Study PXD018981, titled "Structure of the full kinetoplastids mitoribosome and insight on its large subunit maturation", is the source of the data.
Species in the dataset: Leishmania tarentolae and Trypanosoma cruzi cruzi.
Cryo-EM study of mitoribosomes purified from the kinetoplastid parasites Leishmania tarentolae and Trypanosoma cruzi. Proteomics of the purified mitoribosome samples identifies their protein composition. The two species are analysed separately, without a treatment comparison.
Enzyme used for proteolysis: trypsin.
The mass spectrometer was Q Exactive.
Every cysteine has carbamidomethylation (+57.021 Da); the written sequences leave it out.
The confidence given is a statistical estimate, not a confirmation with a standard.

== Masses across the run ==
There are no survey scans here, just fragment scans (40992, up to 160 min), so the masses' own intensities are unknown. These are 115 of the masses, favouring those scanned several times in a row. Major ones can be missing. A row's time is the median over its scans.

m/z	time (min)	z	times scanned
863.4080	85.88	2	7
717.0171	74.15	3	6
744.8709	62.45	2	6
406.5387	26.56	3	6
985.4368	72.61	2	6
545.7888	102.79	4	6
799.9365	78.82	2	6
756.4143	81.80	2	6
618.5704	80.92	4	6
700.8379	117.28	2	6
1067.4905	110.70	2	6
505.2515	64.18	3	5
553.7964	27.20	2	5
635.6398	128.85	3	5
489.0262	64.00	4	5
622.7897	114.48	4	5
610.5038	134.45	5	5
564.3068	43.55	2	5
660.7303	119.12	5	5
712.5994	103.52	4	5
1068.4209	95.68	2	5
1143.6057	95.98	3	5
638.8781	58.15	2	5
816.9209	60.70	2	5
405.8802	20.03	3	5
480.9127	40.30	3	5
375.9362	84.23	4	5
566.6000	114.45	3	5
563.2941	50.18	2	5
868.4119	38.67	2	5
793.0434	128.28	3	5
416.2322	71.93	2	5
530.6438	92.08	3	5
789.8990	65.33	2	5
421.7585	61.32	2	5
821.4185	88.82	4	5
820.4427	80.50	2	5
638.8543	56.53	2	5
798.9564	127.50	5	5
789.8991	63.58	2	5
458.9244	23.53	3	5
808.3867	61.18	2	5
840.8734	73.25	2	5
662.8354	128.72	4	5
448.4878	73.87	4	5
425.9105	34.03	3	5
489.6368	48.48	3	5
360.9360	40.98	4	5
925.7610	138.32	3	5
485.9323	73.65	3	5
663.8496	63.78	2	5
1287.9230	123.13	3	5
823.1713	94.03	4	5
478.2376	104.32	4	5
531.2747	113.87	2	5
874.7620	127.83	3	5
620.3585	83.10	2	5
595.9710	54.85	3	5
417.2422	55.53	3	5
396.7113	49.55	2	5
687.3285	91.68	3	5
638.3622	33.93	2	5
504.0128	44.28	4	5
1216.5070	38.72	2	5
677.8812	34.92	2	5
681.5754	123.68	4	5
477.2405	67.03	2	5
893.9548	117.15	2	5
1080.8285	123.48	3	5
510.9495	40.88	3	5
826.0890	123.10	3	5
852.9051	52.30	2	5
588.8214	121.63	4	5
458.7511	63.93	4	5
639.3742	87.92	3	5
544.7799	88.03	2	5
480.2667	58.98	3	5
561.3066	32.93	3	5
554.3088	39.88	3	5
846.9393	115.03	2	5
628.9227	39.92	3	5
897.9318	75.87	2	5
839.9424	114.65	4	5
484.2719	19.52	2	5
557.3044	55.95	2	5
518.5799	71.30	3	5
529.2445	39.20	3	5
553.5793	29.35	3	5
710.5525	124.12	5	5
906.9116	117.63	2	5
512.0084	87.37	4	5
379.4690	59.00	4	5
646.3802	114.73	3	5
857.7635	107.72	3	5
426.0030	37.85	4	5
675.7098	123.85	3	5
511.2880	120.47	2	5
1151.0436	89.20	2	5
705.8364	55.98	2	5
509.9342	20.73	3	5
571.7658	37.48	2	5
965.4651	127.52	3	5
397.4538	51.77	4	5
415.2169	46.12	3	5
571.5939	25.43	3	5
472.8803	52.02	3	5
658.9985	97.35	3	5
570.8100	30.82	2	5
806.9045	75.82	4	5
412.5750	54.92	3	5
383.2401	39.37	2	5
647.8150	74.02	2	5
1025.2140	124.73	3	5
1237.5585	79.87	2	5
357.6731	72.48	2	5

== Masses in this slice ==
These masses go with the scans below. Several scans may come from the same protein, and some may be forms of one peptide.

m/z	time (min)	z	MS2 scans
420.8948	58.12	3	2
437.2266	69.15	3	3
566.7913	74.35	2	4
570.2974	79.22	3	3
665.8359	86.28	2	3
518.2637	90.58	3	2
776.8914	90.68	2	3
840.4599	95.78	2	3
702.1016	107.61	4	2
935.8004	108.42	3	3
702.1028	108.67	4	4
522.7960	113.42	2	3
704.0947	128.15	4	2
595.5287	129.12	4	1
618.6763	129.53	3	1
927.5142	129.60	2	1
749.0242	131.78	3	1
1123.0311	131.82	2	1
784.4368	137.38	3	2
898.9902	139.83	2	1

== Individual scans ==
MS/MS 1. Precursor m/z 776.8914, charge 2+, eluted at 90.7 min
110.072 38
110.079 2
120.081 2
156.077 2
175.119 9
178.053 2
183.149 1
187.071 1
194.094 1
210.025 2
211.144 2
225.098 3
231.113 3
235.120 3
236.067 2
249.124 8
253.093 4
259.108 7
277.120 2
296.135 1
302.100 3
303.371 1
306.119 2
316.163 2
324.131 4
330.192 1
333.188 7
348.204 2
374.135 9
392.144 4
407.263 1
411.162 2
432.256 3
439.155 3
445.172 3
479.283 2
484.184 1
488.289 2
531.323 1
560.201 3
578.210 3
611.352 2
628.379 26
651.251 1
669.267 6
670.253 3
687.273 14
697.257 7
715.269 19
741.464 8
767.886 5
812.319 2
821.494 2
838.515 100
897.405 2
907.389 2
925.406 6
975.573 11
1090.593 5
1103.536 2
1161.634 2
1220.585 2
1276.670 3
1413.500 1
Proposed sequence: EFDADHPLPVVGTR 99%
Source protein: Large ribosomal subunit protein uL15/eL18 domain-containing protein (LtaPh_1600200, A0A640KE63)
Assigned peaks:
- Imm-H, 110.07
- Imm-F, 120.08
- y1, 175.12
- internal PL-CO, 183.15
- internal DA, 187.07
- internal PL, 211.14
- internal DH-CO, 225.10
- internal HP, 235.12
- a2, 249.12
- internal DH, 253.09
- b2-H2O, 259.11
- b2, 277.12
- internal DAD, 302.10
- y3-NH3, 316.16
- internal ADH, 324.13
- y3, 333.19
- internal HPL, 348.20
- b3-H2O, 374.14
- b3, 392.14
- internal PLPV, 407.26
- y4, 432.26
- internal DADH, 439.16
- b4-H2O, 445.17
- y9-H2O 2+, 479.28
- y9 2+, 488.29
- y5, 531.32
- b5-H2O, 560.20
- b5, 578.21
- y6-NH3, 611.35
- y6, 628.38
- a6, 687.27
- b6-H2O, 697.26
- b6, 715.27
- y7, 741.46
- parent-H2O 2+, 767.89
- b7, 812.32
- y8-NH3, 821.49
- y8, 838.52
- a8, 897.41
- b8-H2O, 907.39
- b8, 925.41
- y9, 975.57
- y10, 1090.59
- y11, 1161.63
- b11, 1220.59
- y12, 1276.67

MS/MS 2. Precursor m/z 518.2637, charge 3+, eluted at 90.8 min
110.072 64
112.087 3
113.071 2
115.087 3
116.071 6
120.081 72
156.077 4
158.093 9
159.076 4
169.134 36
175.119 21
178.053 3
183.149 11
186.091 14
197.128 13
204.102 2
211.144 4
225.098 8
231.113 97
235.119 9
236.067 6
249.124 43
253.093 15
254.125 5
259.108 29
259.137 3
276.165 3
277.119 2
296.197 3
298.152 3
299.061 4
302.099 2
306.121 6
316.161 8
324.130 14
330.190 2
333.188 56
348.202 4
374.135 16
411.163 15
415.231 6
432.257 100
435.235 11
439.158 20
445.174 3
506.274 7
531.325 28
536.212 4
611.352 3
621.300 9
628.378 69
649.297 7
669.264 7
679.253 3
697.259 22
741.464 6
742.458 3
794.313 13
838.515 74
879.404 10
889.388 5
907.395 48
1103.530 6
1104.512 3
The same neutral mass as scan 1, in a different charge state and at about the same time. Recurring here: scan 1's b2, y1, y3, y4, y5, y6, y7 and y8.
Proposed sequence: EFDADHPLPVVGTR 99%
Source protein: Large ribosomal subunit protein uL15/eL18 domain-containing protein (LtaPh_1600200, A0A640KE63)
Assigned peaks:
- Imm-H, 110.07
- Imm-R-NH3, 112.09
- Imm-F, 120.08
- y1-NH3, 158.09
- internal GT, 159.08
- internal PV-CO, 169.13
- y1, 175.12
- internal PL-CO, 183.15
- internal PV, 197.13
- internal PL, 211.14
- internal DH-CO, 225.10
- internal HP, 235.12
- a2, 249.12
- internal DH, 253.09
- b2-H2O, 259.11
- y2-NH3, 259.14
- y2, 276.17
- b2, 277.12
- internal PVV, 296.20
- internal DAD, 302.10
- y3-NH3, 316.16
- internal ADH, 324.13
- y3, 333.19
- internal HPL, 348.20
- b3-H2O, 374.14
- y4-NH3, 415.23
- y4, 432.26
- internal DADH, 439.16
- b4-H2O, 445.17
- y5, 531.33
- y6-NH3, 611.35
- y6, 628.38
- b6-H2O, 697.26
- y7, 741.46
- b7-H2O, 794.31
- y8, 838.52
- b8-H2O, 907.40

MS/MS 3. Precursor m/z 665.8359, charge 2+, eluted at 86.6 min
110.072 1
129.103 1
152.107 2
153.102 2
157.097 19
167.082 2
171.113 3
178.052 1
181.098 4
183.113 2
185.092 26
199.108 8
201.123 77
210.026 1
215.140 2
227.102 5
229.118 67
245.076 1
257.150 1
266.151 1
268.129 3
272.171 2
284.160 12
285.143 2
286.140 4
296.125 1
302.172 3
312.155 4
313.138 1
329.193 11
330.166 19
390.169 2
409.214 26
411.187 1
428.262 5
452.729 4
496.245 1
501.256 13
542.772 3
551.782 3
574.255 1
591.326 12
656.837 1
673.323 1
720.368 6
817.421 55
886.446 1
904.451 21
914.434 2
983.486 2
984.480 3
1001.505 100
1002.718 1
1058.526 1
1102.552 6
Proposed sequence: DLTPSPEYVGPR 99%
Source protein: Large ribosomal subunit protein uL15/eL18 domain-containing protein (LtaPh_1600200, A0A640KE63)
Assigned peaks:
- internal VG-CO, 129.10
- internal VG, 157.10
- internal PS-H2O, 167.08
- internal TP-CO, 171.11
- internal TP-H2O, 181.10
- internal PS, 185.09
- internal TP, 199.11
- a2, 201.12
- internal LT, 215.14
- internal PE, 227.10
- b2, 229.12
- internal TPS-H2O, 268.13
- y2, 272.17
- internal TPS, 286.14
- a3, 302.17
- b3-H2O, 312.16
- y3, 329.19
- b3, 330.17
- internal PEY, 390.17
- y7 2+, 409.21
- internal PSPE, 411.19
- y4, 428.26
- y8 2+, 452.73
- b5-H2O, 496.25
- y9 2+, 501.26
- y10-H2O 2+, 542.77
- y10 2+, 551.78
- y5, 591.33
- internal PSPEYV, 673.32
- y6, 720.37
- y7, 817.42
- y8-H2O, 886.45
- y8, 904.45
- y9-H2O, 983.49
- y9, 1001.51
- y10, 1102.55

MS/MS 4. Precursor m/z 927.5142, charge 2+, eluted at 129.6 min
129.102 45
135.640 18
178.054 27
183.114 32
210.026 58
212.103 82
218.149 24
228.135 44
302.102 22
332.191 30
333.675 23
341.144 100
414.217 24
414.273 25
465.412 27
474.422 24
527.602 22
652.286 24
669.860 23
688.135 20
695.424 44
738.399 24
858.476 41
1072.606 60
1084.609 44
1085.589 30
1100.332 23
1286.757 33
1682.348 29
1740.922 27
Proposed sequence: LNPNETITLYHLLNAK 99%
Source protein: Large ribosomal subunit protein uL15/eL18 domain-containing protein (LtaPh_1600200, A0A640KE63)
Assigned peaks:
- y1-H2O, 129.10
- y2, 218.15
- b2, 228.14
- y3, 332.19
- internal PNE, 341.14
- b6-NH3, 652.29
- y6, 695.42
- y7, 858.48
- y9, 1072.61
- y11, 1286.76
- y15, 1740.92

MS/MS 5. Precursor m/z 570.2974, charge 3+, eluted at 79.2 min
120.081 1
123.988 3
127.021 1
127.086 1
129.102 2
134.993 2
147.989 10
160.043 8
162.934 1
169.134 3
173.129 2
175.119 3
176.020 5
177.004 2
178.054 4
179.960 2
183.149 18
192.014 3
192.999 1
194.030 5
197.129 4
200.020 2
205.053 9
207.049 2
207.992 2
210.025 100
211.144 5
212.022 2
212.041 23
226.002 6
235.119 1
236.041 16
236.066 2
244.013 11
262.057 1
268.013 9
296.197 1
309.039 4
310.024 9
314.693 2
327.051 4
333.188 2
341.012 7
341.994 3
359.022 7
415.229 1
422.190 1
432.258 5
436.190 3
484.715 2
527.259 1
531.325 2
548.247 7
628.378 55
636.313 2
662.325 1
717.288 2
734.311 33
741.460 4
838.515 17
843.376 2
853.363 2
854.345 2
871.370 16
Compared with scan 2, this peptide measures about 156.10 Da heavier. Recurring here: scan 2's y1, y3, y4, y5, y6, y7 and y8.
Proposed sequence: REFDADHPLPVVGTR 99%
Source protein: Large ribosomal subunit protein uL15/eL18 domain-containing protein (LtaPh_1600200, A0A640KE63)
Assigned peaks:
- Imm-F, 120.08
- y1, 175.12
- internal PVV, 296.20
- y6 2+, 314.69
- y3, 333.19
- y4-NH3, 415.23
- y4, 432.26
- b7 2+, 436.19
- b8 2+, 484.72
- y5, 531.33
- b4, 548.25
- y6, 628.38
- b6-NH3, 717.29
- b6, 734.31
- y7, 741.46
- y8, 838.52
- a7, 843.38
- b7-H2O, 853.36
- b7-NH3, 854.35
- b7, 871.37

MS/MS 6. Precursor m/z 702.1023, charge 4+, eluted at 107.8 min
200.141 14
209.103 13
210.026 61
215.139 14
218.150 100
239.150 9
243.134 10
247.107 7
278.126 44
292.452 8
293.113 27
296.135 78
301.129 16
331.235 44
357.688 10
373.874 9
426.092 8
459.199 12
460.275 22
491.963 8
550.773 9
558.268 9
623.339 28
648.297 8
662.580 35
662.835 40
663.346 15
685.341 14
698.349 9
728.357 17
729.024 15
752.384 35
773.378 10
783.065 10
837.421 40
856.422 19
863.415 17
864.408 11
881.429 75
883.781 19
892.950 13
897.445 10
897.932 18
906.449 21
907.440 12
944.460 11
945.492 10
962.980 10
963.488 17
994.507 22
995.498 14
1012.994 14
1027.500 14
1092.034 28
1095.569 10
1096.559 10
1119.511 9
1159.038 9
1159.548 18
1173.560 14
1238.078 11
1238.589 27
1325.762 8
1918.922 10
Proposed sequence: SAHYVRPPTDRDFPATIEEYELAK 99%
Source protein: Large ribosomal subunit protein uL15/eL18 domain-containing protein (LtaPh_1600200, A0A640KE63)
Assigned peaks:
- y2-H2O, 200.14
- internal AH, 209.10
- internal TI, 215.14
- y2, 218.15
- internal IE, 243.13
- b3-H2O, 278.13
- internal EY, 293.11
- b3, 296.14
- internal HY, 301.13
- y3, 331.24
- b6 2+, 357.69
- b4, 459.20
- y4, 460.28
- b5, 558.27
- y5, 623.34
- y22 4+, 662.58
- y22 4+ 13C, 662.84
- b18 3+, 685.34
- b12 2+, 698.35
- b19 3+, 728.36
- y6, 752.38
- y20 3+, 783.07
- y21 3+, 837.42
- b22 3+, 863.42
- y7-NH3, 864.41
- y7, 881.43
- b16-H2O 2+, 897.45
- b16-NH3 2+, 897.93
- b16 2+, 906.45
- b17 2+, 962.98
- b17 2+ 13C, 963.49
- y8, 994.51
- b18 2+, 1027.50
- b19 2+, 1092.03
- y9, 1095.57
- b20 2+, 1173.56
- b21 2+, 1238.08
- b21 2+ 13C, 1238.59

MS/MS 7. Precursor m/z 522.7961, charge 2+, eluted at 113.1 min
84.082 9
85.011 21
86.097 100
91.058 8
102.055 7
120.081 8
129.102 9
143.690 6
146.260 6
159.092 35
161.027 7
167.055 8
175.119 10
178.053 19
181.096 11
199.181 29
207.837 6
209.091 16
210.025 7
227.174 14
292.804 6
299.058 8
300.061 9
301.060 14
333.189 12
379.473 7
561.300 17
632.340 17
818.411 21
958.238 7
Proposed sequence: LLWAIDTGR 99%
Source protein: Large ribosomal subunit protein uL15/eL18 domain-containing protein (LtaPh_1600200, A0A640KE63)
Assigned peaks:
- Imm-L/I, 86.10
- Imm-W, 159.09
- y1, 175.12
- a2, 199.18
- b2, 227.17
- y3, 333.19
- y5, 561.30
- y6, 632.34
- y7, 818.41

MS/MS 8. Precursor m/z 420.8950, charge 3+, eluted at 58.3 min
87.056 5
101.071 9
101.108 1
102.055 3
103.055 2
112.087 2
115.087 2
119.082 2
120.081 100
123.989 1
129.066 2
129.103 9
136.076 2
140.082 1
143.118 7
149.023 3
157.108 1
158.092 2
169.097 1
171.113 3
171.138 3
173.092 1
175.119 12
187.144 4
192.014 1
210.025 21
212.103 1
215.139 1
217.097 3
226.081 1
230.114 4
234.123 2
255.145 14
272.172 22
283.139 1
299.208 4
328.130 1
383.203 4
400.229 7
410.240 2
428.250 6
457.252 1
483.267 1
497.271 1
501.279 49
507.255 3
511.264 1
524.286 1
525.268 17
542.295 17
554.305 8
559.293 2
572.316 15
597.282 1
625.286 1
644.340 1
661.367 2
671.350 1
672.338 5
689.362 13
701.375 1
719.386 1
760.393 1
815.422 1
Proposed sequence: KGLENFATQPR 99%
Source protein: Large ribosomal subunit protein uL15/eL18 domain-containing protein (LtaPh_1600200, A0A640KE63)
Assigned peaks:
- Imm-N, 87.06
- Imm-Q, 101.07
- a1, 101.11
- Imm-E, 102.06
- Imm-R-NH3, 112.09
- Imm-F, 120.08
- internal GL-CO, 143.12
- y1-H2O, 157.11
- y1-NH3, 158.09
- b2-NH3, 169.10
- internal GL, 171.11
- internal AT, 173.09
- y1, 175.12
- internal TQ-H2O, 212.10
- internal TQ, 230.11
- y2-NH3, 255.15
- y2, 272.17
- b3, 299.21
- y3-NH3, 383.20
- y3, 400.23
- b4-H2O, 410.24
- b4, 428.25
- y4-H2O, 483.27
- y4, 501.28
- b5-H2O, 524.29
- b5-NH3, 525.27
- b5, 542.30
- y5-H2O, 554.31
- y5, 572.32
- a6, 661.37
- b6-H2O, 671.35
- b6-NH3, 672.34
- b6, 689.36
- y6-H2O, 701.38
- y6, 719.39
- b7, 760.39
- y7-H2O, 815.42

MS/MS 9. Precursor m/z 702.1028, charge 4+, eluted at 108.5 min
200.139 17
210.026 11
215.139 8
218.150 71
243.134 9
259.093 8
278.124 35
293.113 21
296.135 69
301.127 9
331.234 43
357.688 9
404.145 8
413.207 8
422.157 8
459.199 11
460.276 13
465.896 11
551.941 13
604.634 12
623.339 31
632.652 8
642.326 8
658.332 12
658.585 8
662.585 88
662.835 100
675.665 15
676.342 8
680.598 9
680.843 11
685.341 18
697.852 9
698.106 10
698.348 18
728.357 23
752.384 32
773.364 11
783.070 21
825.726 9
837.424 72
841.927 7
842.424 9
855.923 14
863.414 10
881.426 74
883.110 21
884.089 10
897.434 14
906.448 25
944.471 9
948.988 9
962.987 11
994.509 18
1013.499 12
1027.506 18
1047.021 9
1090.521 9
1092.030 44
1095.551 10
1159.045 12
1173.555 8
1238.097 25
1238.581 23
The same precursor as scan 6. Shared peaks include scan 6's y5, y6, y7, y8, y9, y20 3+, y21 3+ and y22 4+.
Proposed sequence: SAHYVRPPTDRDFPATIEEYELAK 99%
Source protein: Large ribosomal subunit protein uL15/eL18 domain-containing protein (LtaPh_1600200, A0A640KE63)
Assigned peaks:
- y2-H2O, 200.14
- internal TI, 215.14
- y2, 218.15
- internal IE, 243.13
- internal EE, 259.09
- b3-H2O, 278.12
- internal EY, 293.11
- b3, 296.14
- internal HY, 301.13
- y3, 331.23
- b6 2+, 357.69
- internal EEY-H2O, 404.15
- internal EEY, 422.16
- b4, 459.20
- y4, 460.28
- b12 3+, 465.90
- b16 3+, 604.63
- y5, 623.34
- b17 3+, 642.33
- y22 4+, 662.59
- y22 4+ 13C, 662.84
- b18 3+, 685.34
- parent-NH3 4+, 697.85
- parent-NH3 4+ 13C, 698.11
- b12 2+, 698.35
- b19 3+, 728.36
- y6, 752.38
- y20 3+, 783.07
- b21 3+, 825.73
- y21 3+, 837.42
- b15 2+, 855.92
- b22 3+, 863.41
- y7, 881.43
- y22 3+, 883.11
- b16-H2O 2+, 897.43
- b16 2+, 906.45
- b17 2+, 962.99
- y8, 994.51
- b18 2+, 1027.51
- b19 2+, 1092.03
- y9, 1095.55
- b20 2+, 1173.56

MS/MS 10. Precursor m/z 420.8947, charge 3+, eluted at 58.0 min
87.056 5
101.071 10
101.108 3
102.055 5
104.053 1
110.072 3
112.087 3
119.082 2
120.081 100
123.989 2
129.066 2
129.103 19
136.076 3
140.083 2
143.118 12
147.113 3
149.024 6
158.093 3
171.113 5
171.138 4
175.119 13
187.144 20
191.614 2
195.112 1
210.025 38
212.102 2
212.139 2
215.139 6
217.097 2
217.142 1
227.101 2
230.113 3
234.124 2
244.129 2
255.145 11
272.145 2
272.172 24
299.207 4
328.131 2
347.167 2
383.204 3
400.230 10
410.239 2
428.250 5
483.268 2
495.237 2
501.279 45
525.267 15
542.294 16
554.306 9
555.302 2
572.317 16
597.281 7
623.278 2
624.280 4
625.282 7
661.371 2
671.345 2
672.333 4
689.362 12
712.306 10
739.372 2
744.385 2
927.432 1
Same precursor as scan 8 and at about the same time. Recurring here: scan 8's b4, b5, b6, y1, y2, y3, y4 and y5.
Proposed sequence: KGLENFATQPR 99%
Source protein: Large ribosomal subunit protein uL15/eL18 domain-containing protein (LtaPh_1600200, A0A640KE63)
Assigned peaks:
- Imm-N, 87.06
- Imm-Q, 101.07
- a1, 101.11
- Imm-E, 102.06
- Imm-R-NH3, 112.09
- Imm-F, 120.08
- internal GL-CO, 143.12
- y1-NH3, 158.09
- internal GL, 171.11
- y1, 175.12
- internal TQ-H2O, 212.10
- internal TQ, 230.11
- y2-NH3, 255.15
- y2, 272.17
- b3, 299.21
- y3-NH3, 383.20
- y3, 400.23
- b4-H2O, 410.24
- b4, 428.25
- y4-H2O, 483.27
- y4, 501.28
- b5-NH3, 525.27
- b5, 542.29
- y5-H2O, 554.31
- y5, 572.32
- a6, 661.37
- b6-H2O, 671.35
- b6-NH3, 672.33
- b6, 689.36

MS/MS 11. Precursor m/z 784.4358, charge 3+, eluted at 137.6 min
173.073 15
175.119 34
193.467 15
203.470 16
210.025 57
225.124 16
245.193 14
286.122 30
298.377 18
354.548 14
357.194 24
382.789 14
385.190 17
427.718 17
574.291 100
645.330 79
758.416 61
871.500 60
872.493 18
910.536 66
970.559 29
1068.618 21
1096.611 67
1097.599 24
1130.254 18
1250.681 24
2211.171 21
Proposed sequence: VIADREILWPGMVLLAGNVER 90%
Source protein: Large ribosomal subunit protein uL15/eL18 domain-containing protein (LtaPh_1600200, A0A640KE63)
Assigned peaks:
- y1, 175.12
- internal PGM, 286.12
- internal PGMV, 385.19
- y5, 574.29
- y6, 645.33
- y7, 758.42
- y8, 871.50
- b8, 910.54
- y9, 970.56
- a9, 1068.62
- b9, 1096.61
- b11, 1250.68

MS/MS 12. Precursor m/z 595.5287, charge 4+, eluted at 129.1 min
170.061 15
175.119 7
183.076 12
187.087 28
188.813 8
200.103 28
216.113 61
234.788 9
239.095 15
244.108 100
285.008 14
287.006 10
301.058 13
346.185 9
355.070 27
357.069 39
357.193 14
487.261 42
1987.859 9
Proposed sequence: GWLAQWYEDESRYAHPASGR 60%
Source protein: Large ribosomal subunit protein uL15/eL18 domain-containing protein (LtaPh_1600200, A0A640KE63), if the peptide is right
Assigned peaks:
- y1, 175.12
- internal AQ, 200.10
- a2, 216.11
- b2, 244.11
- b3, 357.19
- y5, 487.26

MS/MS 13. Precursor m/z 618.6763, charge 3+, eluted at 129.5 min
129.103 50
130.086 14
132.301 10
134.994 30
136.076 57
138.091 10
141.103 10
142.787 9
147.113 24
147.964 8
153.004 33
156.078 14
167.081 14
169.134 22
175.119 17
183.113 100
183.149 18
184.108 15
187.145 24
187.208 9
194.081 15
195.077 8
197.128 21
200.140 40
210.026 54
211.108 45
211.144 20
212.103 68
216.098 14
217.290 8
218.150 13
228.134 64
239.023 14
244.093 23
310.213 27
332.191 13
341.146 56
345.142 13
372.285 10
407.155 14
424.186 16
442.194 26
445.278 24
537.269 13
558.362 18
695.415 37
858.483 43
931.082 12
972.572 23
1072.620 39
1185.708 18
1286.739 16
The same neutral mass as scan 4, at another charge and at about the same time. Recurring here: that scan's b2, y2, y3, y6, y7, y9 and y11.
Proposed sequence: LNPNETITLYHLLNAK 99%
Source protein: Large ribosomal subunit protein uL15/eL18 domain-containing protein (LtaPh_1600200, A0A640KE63)
Assigned peaks:
- y1-H2O, 129.10
- y1-NH3, 130.09
- Imm-Y, 136.08
- y1, 147.11
- a2, 200.14
- b2-NH3, 211.11
- y2, 218.15
- b2, 228.13
- y3, 332.19
- internal PNE, 341.15
- internal NET, 345.14
- internal PNET, 442.19
- y4, 445.28
- y5, 558.36
- y6, 695.42
- y7, 858.48
- y9, 1072.62
- y10, 1185.71
- y11, 1286.74

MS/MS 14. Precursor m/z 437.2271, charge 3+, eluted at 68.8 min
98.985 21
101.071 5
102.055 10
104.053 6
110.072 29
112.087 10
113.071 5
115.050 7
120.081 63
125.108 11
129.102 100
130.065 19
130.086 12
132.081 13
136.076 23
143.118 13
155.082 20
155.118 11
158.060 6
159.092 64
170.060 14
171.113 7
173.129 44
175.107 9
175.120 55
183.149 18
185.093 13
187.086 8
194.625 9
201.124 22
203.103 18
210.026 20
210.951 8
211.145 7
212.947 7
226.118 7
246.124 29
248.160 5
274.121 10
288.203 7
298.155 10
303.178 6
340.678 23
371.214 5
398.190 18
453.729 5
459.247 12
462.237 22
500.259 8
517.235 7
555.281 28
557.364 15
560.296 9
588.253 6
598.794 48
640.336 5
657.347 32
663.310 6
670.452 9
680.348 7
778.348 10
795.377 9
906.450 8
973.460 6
Proposed sequence: LSWKDYEGRR 99%
Source protein: Large ribosomal subunit protein uL15/eL18 domain-containing protein (LtaPh_1600200, A0A640KE63)
Assigned peaks:
- Imm-E, 102.06
- Imm-R-NH3, 112.09
- Imm-Y, 136.08
- Imm-W, 159.09
- a2, 173.13
- y1, 175.12
- y3 2+, 194.63
- b2, 201.12
- y5 2+, 340.68
- y3-NH3, 371.21
- y6 2+, 398.19
- y7-NH3 2+, 453.73
- y7 2+, 462.24
- y4-NH3, 500.26
- y8 2+, 555.28
- y9 2+, 598.79
- y5, 680.35
- y6-NH3, 778.35
- y6, 795.38
- y7-NH3, 906.45

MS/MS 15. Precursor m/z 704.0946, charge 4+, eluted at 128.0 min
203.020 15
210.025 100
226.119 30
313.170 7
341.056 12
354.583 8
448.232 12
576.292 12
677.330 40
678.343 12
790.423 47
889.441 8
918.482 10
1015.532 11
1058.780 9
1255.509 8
Proposed sequence: TTTHKWSHWDQYLNPQITQSWR 90%
Source protein: Large ribosomal subunit protein uL15/eL18 domain-containing protein (LtaPh_1600200, A0A640KE63)
Assigned peaks:
- y3, 448.23
- y4, 576.29
- y6, 790.42
- y7, 918.48
- y8, 1015.53

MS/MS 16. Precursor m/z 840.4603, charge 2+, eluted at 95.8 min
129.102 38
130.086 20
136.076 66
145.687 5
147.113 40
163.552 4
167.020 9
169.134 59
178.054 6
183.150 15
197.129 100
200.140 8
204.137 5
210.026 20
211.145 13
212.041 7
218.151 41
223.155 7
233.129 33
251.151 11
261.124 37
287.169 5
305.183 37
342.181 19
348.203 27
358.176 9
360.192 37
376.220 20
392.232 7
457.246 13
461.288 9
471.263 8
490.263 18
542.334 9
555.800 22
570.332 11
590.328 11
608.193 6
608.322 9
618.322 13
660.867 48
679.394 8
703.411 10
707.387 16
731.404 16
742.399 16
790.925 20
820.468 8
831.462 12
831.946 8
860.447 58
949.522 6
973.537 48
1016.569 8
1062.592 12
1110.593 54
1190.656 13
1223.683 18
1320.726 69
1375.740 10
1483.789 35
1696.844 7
Proposed sequence: VPYPLHIELQNASAK 99%
Source protein: Large ribosomal subunit protein uL15/eL18 domain-containing protein (LtaPh_1600200, A0A640KE63)
Assigned peaks:
- y1-H2O, 129.10
- y1-NH3, 130.09
- Imm-Y, 136.08
- y1, 147.11
- a2, 169.13
- internal PL-CO, 183.15
- b2, 197.13
- y2-H2O, 200.14
- internal PL, 211.15
- y2, 218.15
- internal LH-CO, 223.16
- internal PY-CO, 233.13
- internal LH, 251.15
- internal PY, 261.12
- y3-H2O, 287.17
- y3, 305.18
- b3-H2O, 342.18
- internal PLH, 348.20
- internal PYP, 358.18
- b3, 360.19
- y4, 376.22
- b4, 457.25
- internal PLHI, 461.29
- internal PYPL, 471.26
- y5, 490.26
- a5, 542.33
- y10 2+, 555.80
- b5, 570.33
- internal PLHIE, 590.33
- internal PYPLH, 608.32
- y6, 618.32
- y12 2+, 660.87
- a6, 679.39
- internal PLHIEL, 703.41
- b6, 707.39
- y7, 731.40
- y13 2+, 742.40
- y14 2+, 790.93
- b7, 820.47
- parent-H2O 2+, 831.46
- parent-NH3 2+, 831.95
- y8, 860.45
- b8, 949.52
- y9, 973.54
- b9, 1062.59
- y10, 1110.59
- b10, 1190.66
- y11, 1223.68
- y12, 1320.73
- b12, 1375.74
- y13, 1483.79

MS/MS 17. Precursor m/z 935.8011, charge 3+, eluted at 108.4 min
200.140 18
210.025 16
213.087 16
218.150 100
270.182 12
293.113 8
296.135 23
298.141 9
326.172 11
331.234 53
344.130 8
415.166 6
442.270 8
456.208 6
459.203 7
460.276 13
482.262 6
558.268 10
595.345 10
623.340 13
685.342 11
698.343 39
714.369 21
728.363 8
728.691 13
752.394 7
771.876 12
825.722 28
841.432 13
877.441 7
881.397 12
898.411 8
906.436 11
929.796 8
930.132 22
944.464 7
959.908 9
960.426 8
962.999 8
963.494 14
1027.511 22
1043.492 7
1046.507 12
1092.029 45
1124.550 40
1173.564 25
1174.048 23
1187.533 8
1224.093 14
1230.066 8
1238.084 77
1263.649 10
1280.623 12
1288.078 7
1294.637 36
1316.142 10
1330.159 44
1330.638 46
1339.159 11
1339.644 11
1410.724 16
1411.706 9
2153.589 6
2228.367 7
The same neutral mass as scan 9, at another charge and at about the same time. Shared peaks include scan 9's b17 2+, b18 2+, b19 2+, b20 2+, y2, y3, y4 and y5.
Proposed sequence: SAHYVRPPTDRDFPATIEEYELAK 99%
Source protein: Large ribosomal subunit protein uL15/eL18 domain-containing protein (LtaPh_1600200, A0A640KE63)
Assigned peaks:
- y2-H2O, 200.14
- y2, 218.15
- internal EY, 293.11
- b3, 296.14
- y3, 331.23
- y4-H2O, 442.27
- b4, 459.20
- y4, 460.28
- b5, 558.27
- y5, 623.34
- b12 2+, 698.34
- b6, 714.37
- b13 2+, 771.88
- y14 2+, 841.43
- b16 2+, 906.44
- parent-H2O 3+, 929.80
- parent-NH3 3+, 930.13
- b17 2+, 963.00
- b17 2+ 13C, 963.49
- b18 2+, 1027.51
- y18 2+, 1046.51
- b19 2+, 1092.03
- b10, 1124.55
- b20 2+, 1173.56
- b21 2+, 1238.08
- y11, 1263.65
- b22 2+, 1294.64
- b23 2+, 1330.16
- y12, 1410.72

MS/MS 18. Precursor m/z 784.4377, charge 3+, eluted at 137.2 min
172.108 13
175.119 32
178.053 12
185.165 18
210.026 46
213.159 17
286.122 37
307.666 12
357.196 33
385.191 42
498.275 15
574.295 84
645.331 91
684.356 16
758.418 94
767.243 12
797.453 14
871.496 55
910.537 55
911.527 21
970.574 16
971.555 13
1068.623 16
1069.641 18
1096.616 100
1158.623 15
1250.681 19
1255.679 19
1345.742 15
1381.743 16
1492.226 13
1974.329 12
Same precursor as scan 11 and at about the same time. Recurring here: that scan's b9, b11, y1, y5, y6, y7, y8 and y9.
Proposed sequence: VIADREILWPGMVLLAGNVER 99%
Source protein: Large ribosomal subunit protein uL15/eL18 domain-containing protein (LtaPh_1600200, A0A640KE63)
Assigned peaks:
- y1, 175.12
- a2, 185.17
- b2, 213.16
- internal PGM, 286.12
- internal PGMV, 385.19
- internal PGMVL, 498.28
- y5, 574.30
- y6, 645.33
- b6, 684.36
- y7, 758.42
- b7, 797.45
- y8, 871.50
- b8, 910.54
- y9, 970.57
- a9, 1068.62
- b9, 1096.62
- y11, 1158.62
- b11, 1250.68
- y12, 1255.68
- b12, 1381.74

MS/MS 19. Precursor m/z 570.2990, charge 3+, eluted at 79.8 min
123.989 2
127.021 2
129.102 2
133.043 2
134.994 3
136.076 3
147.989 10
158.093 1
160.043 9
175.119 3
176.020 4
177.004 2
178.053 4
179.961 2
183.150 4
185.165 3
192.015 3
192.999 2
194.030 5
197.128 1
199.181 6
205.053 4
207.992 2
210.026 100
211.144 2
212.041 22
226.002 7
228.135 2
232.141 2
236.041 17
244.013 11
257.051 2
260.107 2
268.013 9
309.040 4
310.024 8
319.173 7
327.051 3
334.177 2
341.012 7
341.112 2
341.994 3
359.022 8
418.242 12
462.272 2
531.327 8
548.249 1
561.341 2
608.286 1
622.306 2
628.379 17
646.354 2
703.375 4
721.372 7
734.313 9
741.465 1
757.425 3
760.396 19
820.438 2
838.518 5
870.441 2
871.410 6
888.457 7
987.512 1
Same precursor as scan 5. Shared peaks include scan 5's b4, b6, y1, y5, y6, y7 and y8.
Proposed sequence: REFDADHPLPVVGTR 90%
Source protein: Large ribosomal subunit protein uL15/eL18 domain-containing protein (LtaPh_1600200, A0A640KE63)
Assigned peaks:
- y1-NH3, 158.09
- y1, 175.12
- y5, 531.33
- b4, 548.25
- y6, 628.38
- b6, 734.31
- y7, 741.47
- y8, 838.52
Likely also present: VCKGYLVQGGDIVSGR, 3+, precursor 569.97. Ions: y2 232.14, b2 260.11, y3 319.17, y4 418.24, b5 608.29, y6 646.35, y7 703.38, b6 721.37, y8 760.40, b7 820.44, y9 888.46

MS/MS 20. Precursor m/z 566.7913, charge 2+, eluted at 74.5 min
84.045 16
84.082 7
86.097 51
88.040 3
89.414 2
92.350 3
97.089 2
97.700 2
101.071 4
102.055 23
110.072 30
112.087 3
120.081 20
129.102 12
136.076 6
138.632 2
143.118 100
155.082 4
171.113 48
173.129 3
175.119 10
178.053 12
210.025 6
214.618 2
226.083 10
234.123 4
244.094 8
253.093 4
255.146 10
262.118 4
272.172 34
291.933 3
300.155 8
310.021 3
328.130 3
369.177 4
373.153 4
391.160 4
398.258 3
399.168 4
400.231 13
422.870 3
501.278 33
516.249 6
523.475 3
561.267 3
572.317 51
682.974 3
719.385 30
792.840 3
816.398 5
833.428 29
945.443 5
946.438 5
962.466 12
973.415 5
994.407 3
Relative to scan 10, the neutral mass is about 128.09 Da lighter. Shared peaks include that scan's y1, y2, y3, y4 and y5. Shifted by that mass: that scan's b3 to 171.11 (b2 here), b4 to 300.16 (b3 here), b6 to 561.27 (b5 here).
Proposed sequence: GLENFATQPR 99%
Source protein: Large ribosomal subunit protein uL15/eL18 domain-containing protein (LtaPh_1600200, A0A640KE63)
Assigned peaks:
- Imm-E-H2O, 84.05
- Imm-L/I, 86.10
- Imm-Q, 101.07
- Imm-E, 102.06
- Imm-R-NH3, 112.09
- Imm-F, 120.08
- a2, 143.12
- b2, 171.11
- y1, 175.12
- internal EN-H2O, 226.08
- internal NF-CO, 234.12
- internal EN, 244.09
- y2-NH3, 255.15
- internal NF, 262.12
- y2, 272.17
- b3, 300.16
- internal ENF-H2O, 373.15
- internal ENF, 391.16
- y3, 400.23
- y4, 501.28
- b5, 561.27
- y5, 572.32
- y6, 719.39
- y7-NH3, 816.40
- y7, 833.43
- y8-NH3, 945.44
- y8-NH3 13C, 946.44
- y8, 962.47

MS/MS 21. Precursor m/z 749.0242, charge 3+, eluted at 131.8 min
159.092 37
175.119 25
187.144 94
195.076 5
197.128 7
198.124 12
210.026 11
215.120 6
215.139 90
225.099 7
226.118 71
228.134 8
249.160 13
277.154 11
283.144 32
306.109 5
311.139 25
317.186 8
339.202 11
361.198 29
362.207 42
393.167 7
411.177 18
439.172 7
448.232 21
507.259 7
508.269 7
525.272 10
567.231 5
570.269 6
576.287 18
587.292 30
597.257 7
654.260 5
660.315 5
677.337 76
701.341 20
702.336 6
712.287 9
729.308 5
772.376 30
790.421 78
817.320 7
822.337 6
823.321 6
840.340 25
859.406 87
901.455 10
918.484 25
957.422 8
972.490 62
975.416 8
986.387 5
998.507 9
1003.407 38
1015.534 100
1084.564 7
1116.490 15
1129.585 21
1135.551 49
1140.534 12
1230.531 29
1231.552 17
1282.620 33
Against scan 15, the neutral mass is about 568.30 Da lighter. Shared peaks include scan 15's y3, y4, y6, y7 and y8.
Proposed sequence: WSHWDQYLNPQITQSWR 99%
Source protein: Large ribosomal subunit protein uL15/eL18 domain-containing protein (LtaPh_1600200, A0A640KE63)
Assigned peaks:
- Imm-W, 159.09
- y1, 175.12
- internal PQ-CO, 198.12
- internal SH, 225.10
- internal PQ, 226.12
- internal LN, 228.13
- internal YL-CO, 249.16
- internal YL, 277.15
- internal PQI, 339.20
- y2, 361.20
- b3-H2O, 393.17
- b3, 411.18
- internal HWD, 439.17
- y3, 448.23
- y8 2+, 508.27
- internal HWDQ, 567.23
- y4, 576.29
- b4, 597.26
- y5-NH3, 660.32
- y5, 677.34
- b5, 712.29
- y6, 790.42
- b6-H2O, 822.34
- b6-NH3, 823.32
- b6, 840.34
- y7-NH3, 901.46
- y7, 918.48
- a7, 975.42
- b7-NH3, 986.39
- y8-NH3, 998.51
- b7, 1003.41
- y8, 1015.53
- b8, 1116.49
- y9, 1129.59
- b9, 1230.53
Likely also present: TLFYLSANPEWR, 2+, precursor 748.88. Ions: b2 215.14, b3 362.21, b4 525.27, y4 587.29, y5 701.34, y6 772.38, y7 859.41, y8 972.49, y9 1135.55, y10 1282.62

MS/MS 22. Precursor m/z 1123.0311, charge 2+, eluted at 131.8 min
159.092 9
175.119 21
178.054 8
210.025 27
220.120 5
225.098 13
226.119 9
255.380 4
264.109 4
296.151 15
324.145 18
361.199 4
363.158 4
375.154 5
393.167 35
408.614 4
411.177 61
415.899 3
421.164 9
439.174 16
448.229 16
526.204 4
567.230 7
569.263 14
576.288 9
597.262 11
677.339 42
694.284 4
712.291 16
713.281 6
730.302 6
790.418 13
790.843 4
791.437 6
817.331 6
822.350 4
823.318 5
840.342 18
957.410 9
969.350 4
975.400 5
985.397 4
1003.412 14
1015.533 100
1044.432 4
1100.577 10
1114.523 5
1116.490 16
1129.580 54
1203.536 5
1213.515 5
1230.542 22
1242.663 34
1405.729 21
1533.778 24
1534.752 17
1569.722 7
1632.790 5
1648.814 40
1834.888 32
Same neutral mass as scan 21, at another charge and at about the same time. Recurring here: scan 21's y1, y2, y3, y4, y5, y6, y8 and y9.
Proposed sequence: WSHWDQYLNPQITQSWR 99%
Source protein: Large ribosomal subunit protein uL15/eL18 domain-containing protein (LtaPh_1600200, A0A640KE63)
Assigned peaks:
- Imm-W, 159.09
- y1, 175.12
- internal SH, 225.10
- internal PQ, 226.12
- internal HW-CO, 296.15
- internal HW, 324.15
- y2, 361.20
- b3-H2O, 393.17
- b3, 411.18
- internal HWD, 439.17
- y3, 448.23
- internal SHWD, 526.20
- internal HWDQ, 567.23
- a4, 569.26
- y4, 576.29
- b4, 597.26
- y5, 677.34
- b5-H2O, 694.28
- b5, 712.29
- y6, 790.42
- b6-NH3, 823.32
- b6, 840.34
- b7-H2O, 985.40
- b7, 1003.41
- y8, 1015.53
- parent-NH3 2+, 1114.52
- b8, 1116.49
- y9, 1129.58
- b9-NH3, 1213.52
- b9, 1230.54
- y10, 1242.66
- y11, 1405.73
- y12, 1533.78
- y13, 1648.81
- y14, 1834.89

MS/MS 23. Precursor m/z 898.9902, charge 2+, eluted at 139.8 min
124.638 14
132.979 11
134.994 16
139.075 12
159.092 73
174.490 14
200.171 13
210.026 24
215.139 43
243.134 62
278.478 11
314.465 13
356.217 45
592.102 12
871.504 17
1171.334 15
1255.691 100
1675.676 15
Compared with scan 18, the neutral mass is about 554.33 Da lighter. Shared peaks include that scan's y8 and y12. Moved by the same mass: scan 18's b7 to 243.13 (b2 here), b8 to 356.22 (b3 here).
Proposed sequence: EILWPGMVLLAGNVER 90%
Source protein: Large ribosomal subunit protein uL15/eL18 domain-containing protein (LtaPh_1600200, A0A640KE63)
Assigned peaks:
- Imm-W, 159.09
- a2, 215.14
- b2, 243.13
- b3, 356.22
- y8, 871.50
- y12, 1255.69

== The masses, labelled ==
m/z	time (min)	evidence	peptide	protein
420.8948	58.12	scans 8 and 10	KGLENFATQPR	Large ribosomal subunit protein uL15/eL18 domain-containing protein (A0A640KE63)
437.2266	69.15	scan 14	LSWKDYEGRR	Large ribosomal subunit protein uL15/eL18 domain-containing protein (A0A640KE63)
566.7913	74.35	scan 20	GLENFATQPR	Large ribosomal subunit protein uL15/eL18 domain-containing protein (A0A640KE63)
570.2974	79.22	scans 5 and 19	REFDADHPLPVVGTR	Large ribosomal subunit protein uL15/eL18 domain-containing protein (A0A640KE63)
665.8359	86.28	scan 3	DLTPSPEYVGPR	Large ribosomal subunit protein uL15/eL18 domain-containing protein (A0A640KE63)
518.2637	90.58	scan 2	EFDADHPLPVVGTR	Large ribosomal subunit protein uL15/eL18 domain-containing protein (A0A640KE63)
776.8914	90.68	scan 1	EFDADHPLPVVGTR	Large ribosomal subunit protein uL15/eL18 domain-containing protein (A0A640KE63)
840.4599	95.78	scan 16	VPYPLHIELQNASAK	Large ribosomal subunit protein uL15/eL18 domain-containing protein (A0A640KE63)
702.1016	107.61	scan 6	SAHYVRPPTDRDFPATIEEYELAK	Large ribosomal subunit protein uL15/eL18 domain-containing protein (A0A640KE63)
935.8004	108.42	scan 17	SAHYVRPPTDRDFPATIEEYELAK	Large ribosomal subunit protein uL15/eL18 domain-containing protein (A0A640KE63)
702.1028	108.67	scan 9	SAHYVRPPTDRDFPATIEEYELAK	Large ribosomal subunit protein uL15/eL18 domain-containing protein (A0A640KE63)
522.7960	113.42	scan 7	LLWAIDTGR	Large ribosomal subunit protein uL15/eL18 domain-containing protein (A0A640KE63)
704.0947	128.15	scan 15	TTTHKWSHWDQYLNPQITQSWR	Large ribosomal subunit protein uL15/eL18 domain-containing protein (A0A640KE63)
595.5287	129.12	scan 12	GWLAQWYEDESRYAHPASGR (uncertain)	Large ribosomal subunit protein uL15/eL18 domain-containing protein (A0A640KE63), if the peptide is right
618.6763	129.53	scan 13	LNPNETITLYHLLNAK	Large ribosomal subunit protein uL15/eL18 domain-containing protein (A0A640KE63)
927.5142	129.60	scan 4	LNPNETITLYHLLNAK	Large ribosomal subunit protein uL15/eL18 domain-containing protein (A0A640KE63)
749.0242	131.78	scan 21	WSHWDQYLNPQITQSWR	Large ribosomal subunit protein uL15/eL18 domain-containing protein (A0A640KE63)
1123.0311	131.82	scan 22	WSHWDQYLNPQITQSWR	Large ribosomal subunit protein uL15/eL18 domain-containing protein (A0A640KE63)
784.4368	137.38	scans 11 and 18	VIADREILWPGMVLLAGNVER	Large ribosomal subunit protein uL15/eL18 domain-containing protein (A0A640KE63)
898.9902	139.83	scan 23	EILWPGMVLLAGNVER	Large ribosomal subunit protein uL15/eL18 domain-containing protein (A0A640KE63)

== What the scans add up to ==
- Scans 1, 2, 3, 4, 5, 6, 7, 8, 9, 10, 11, 13, 14, 15, 16, 17, 18, 19, 20, 21, 22 and 23: 14 peptides of Large ribosomal subunit protein uL15/eL18 domain-containing protein (LtaPh_1600200, A0A640KE63). These scans cover residues 96-119, 124-157, 230-290, 333-343 and 367-390 of its 424 residues. Scan 12 may belong here too.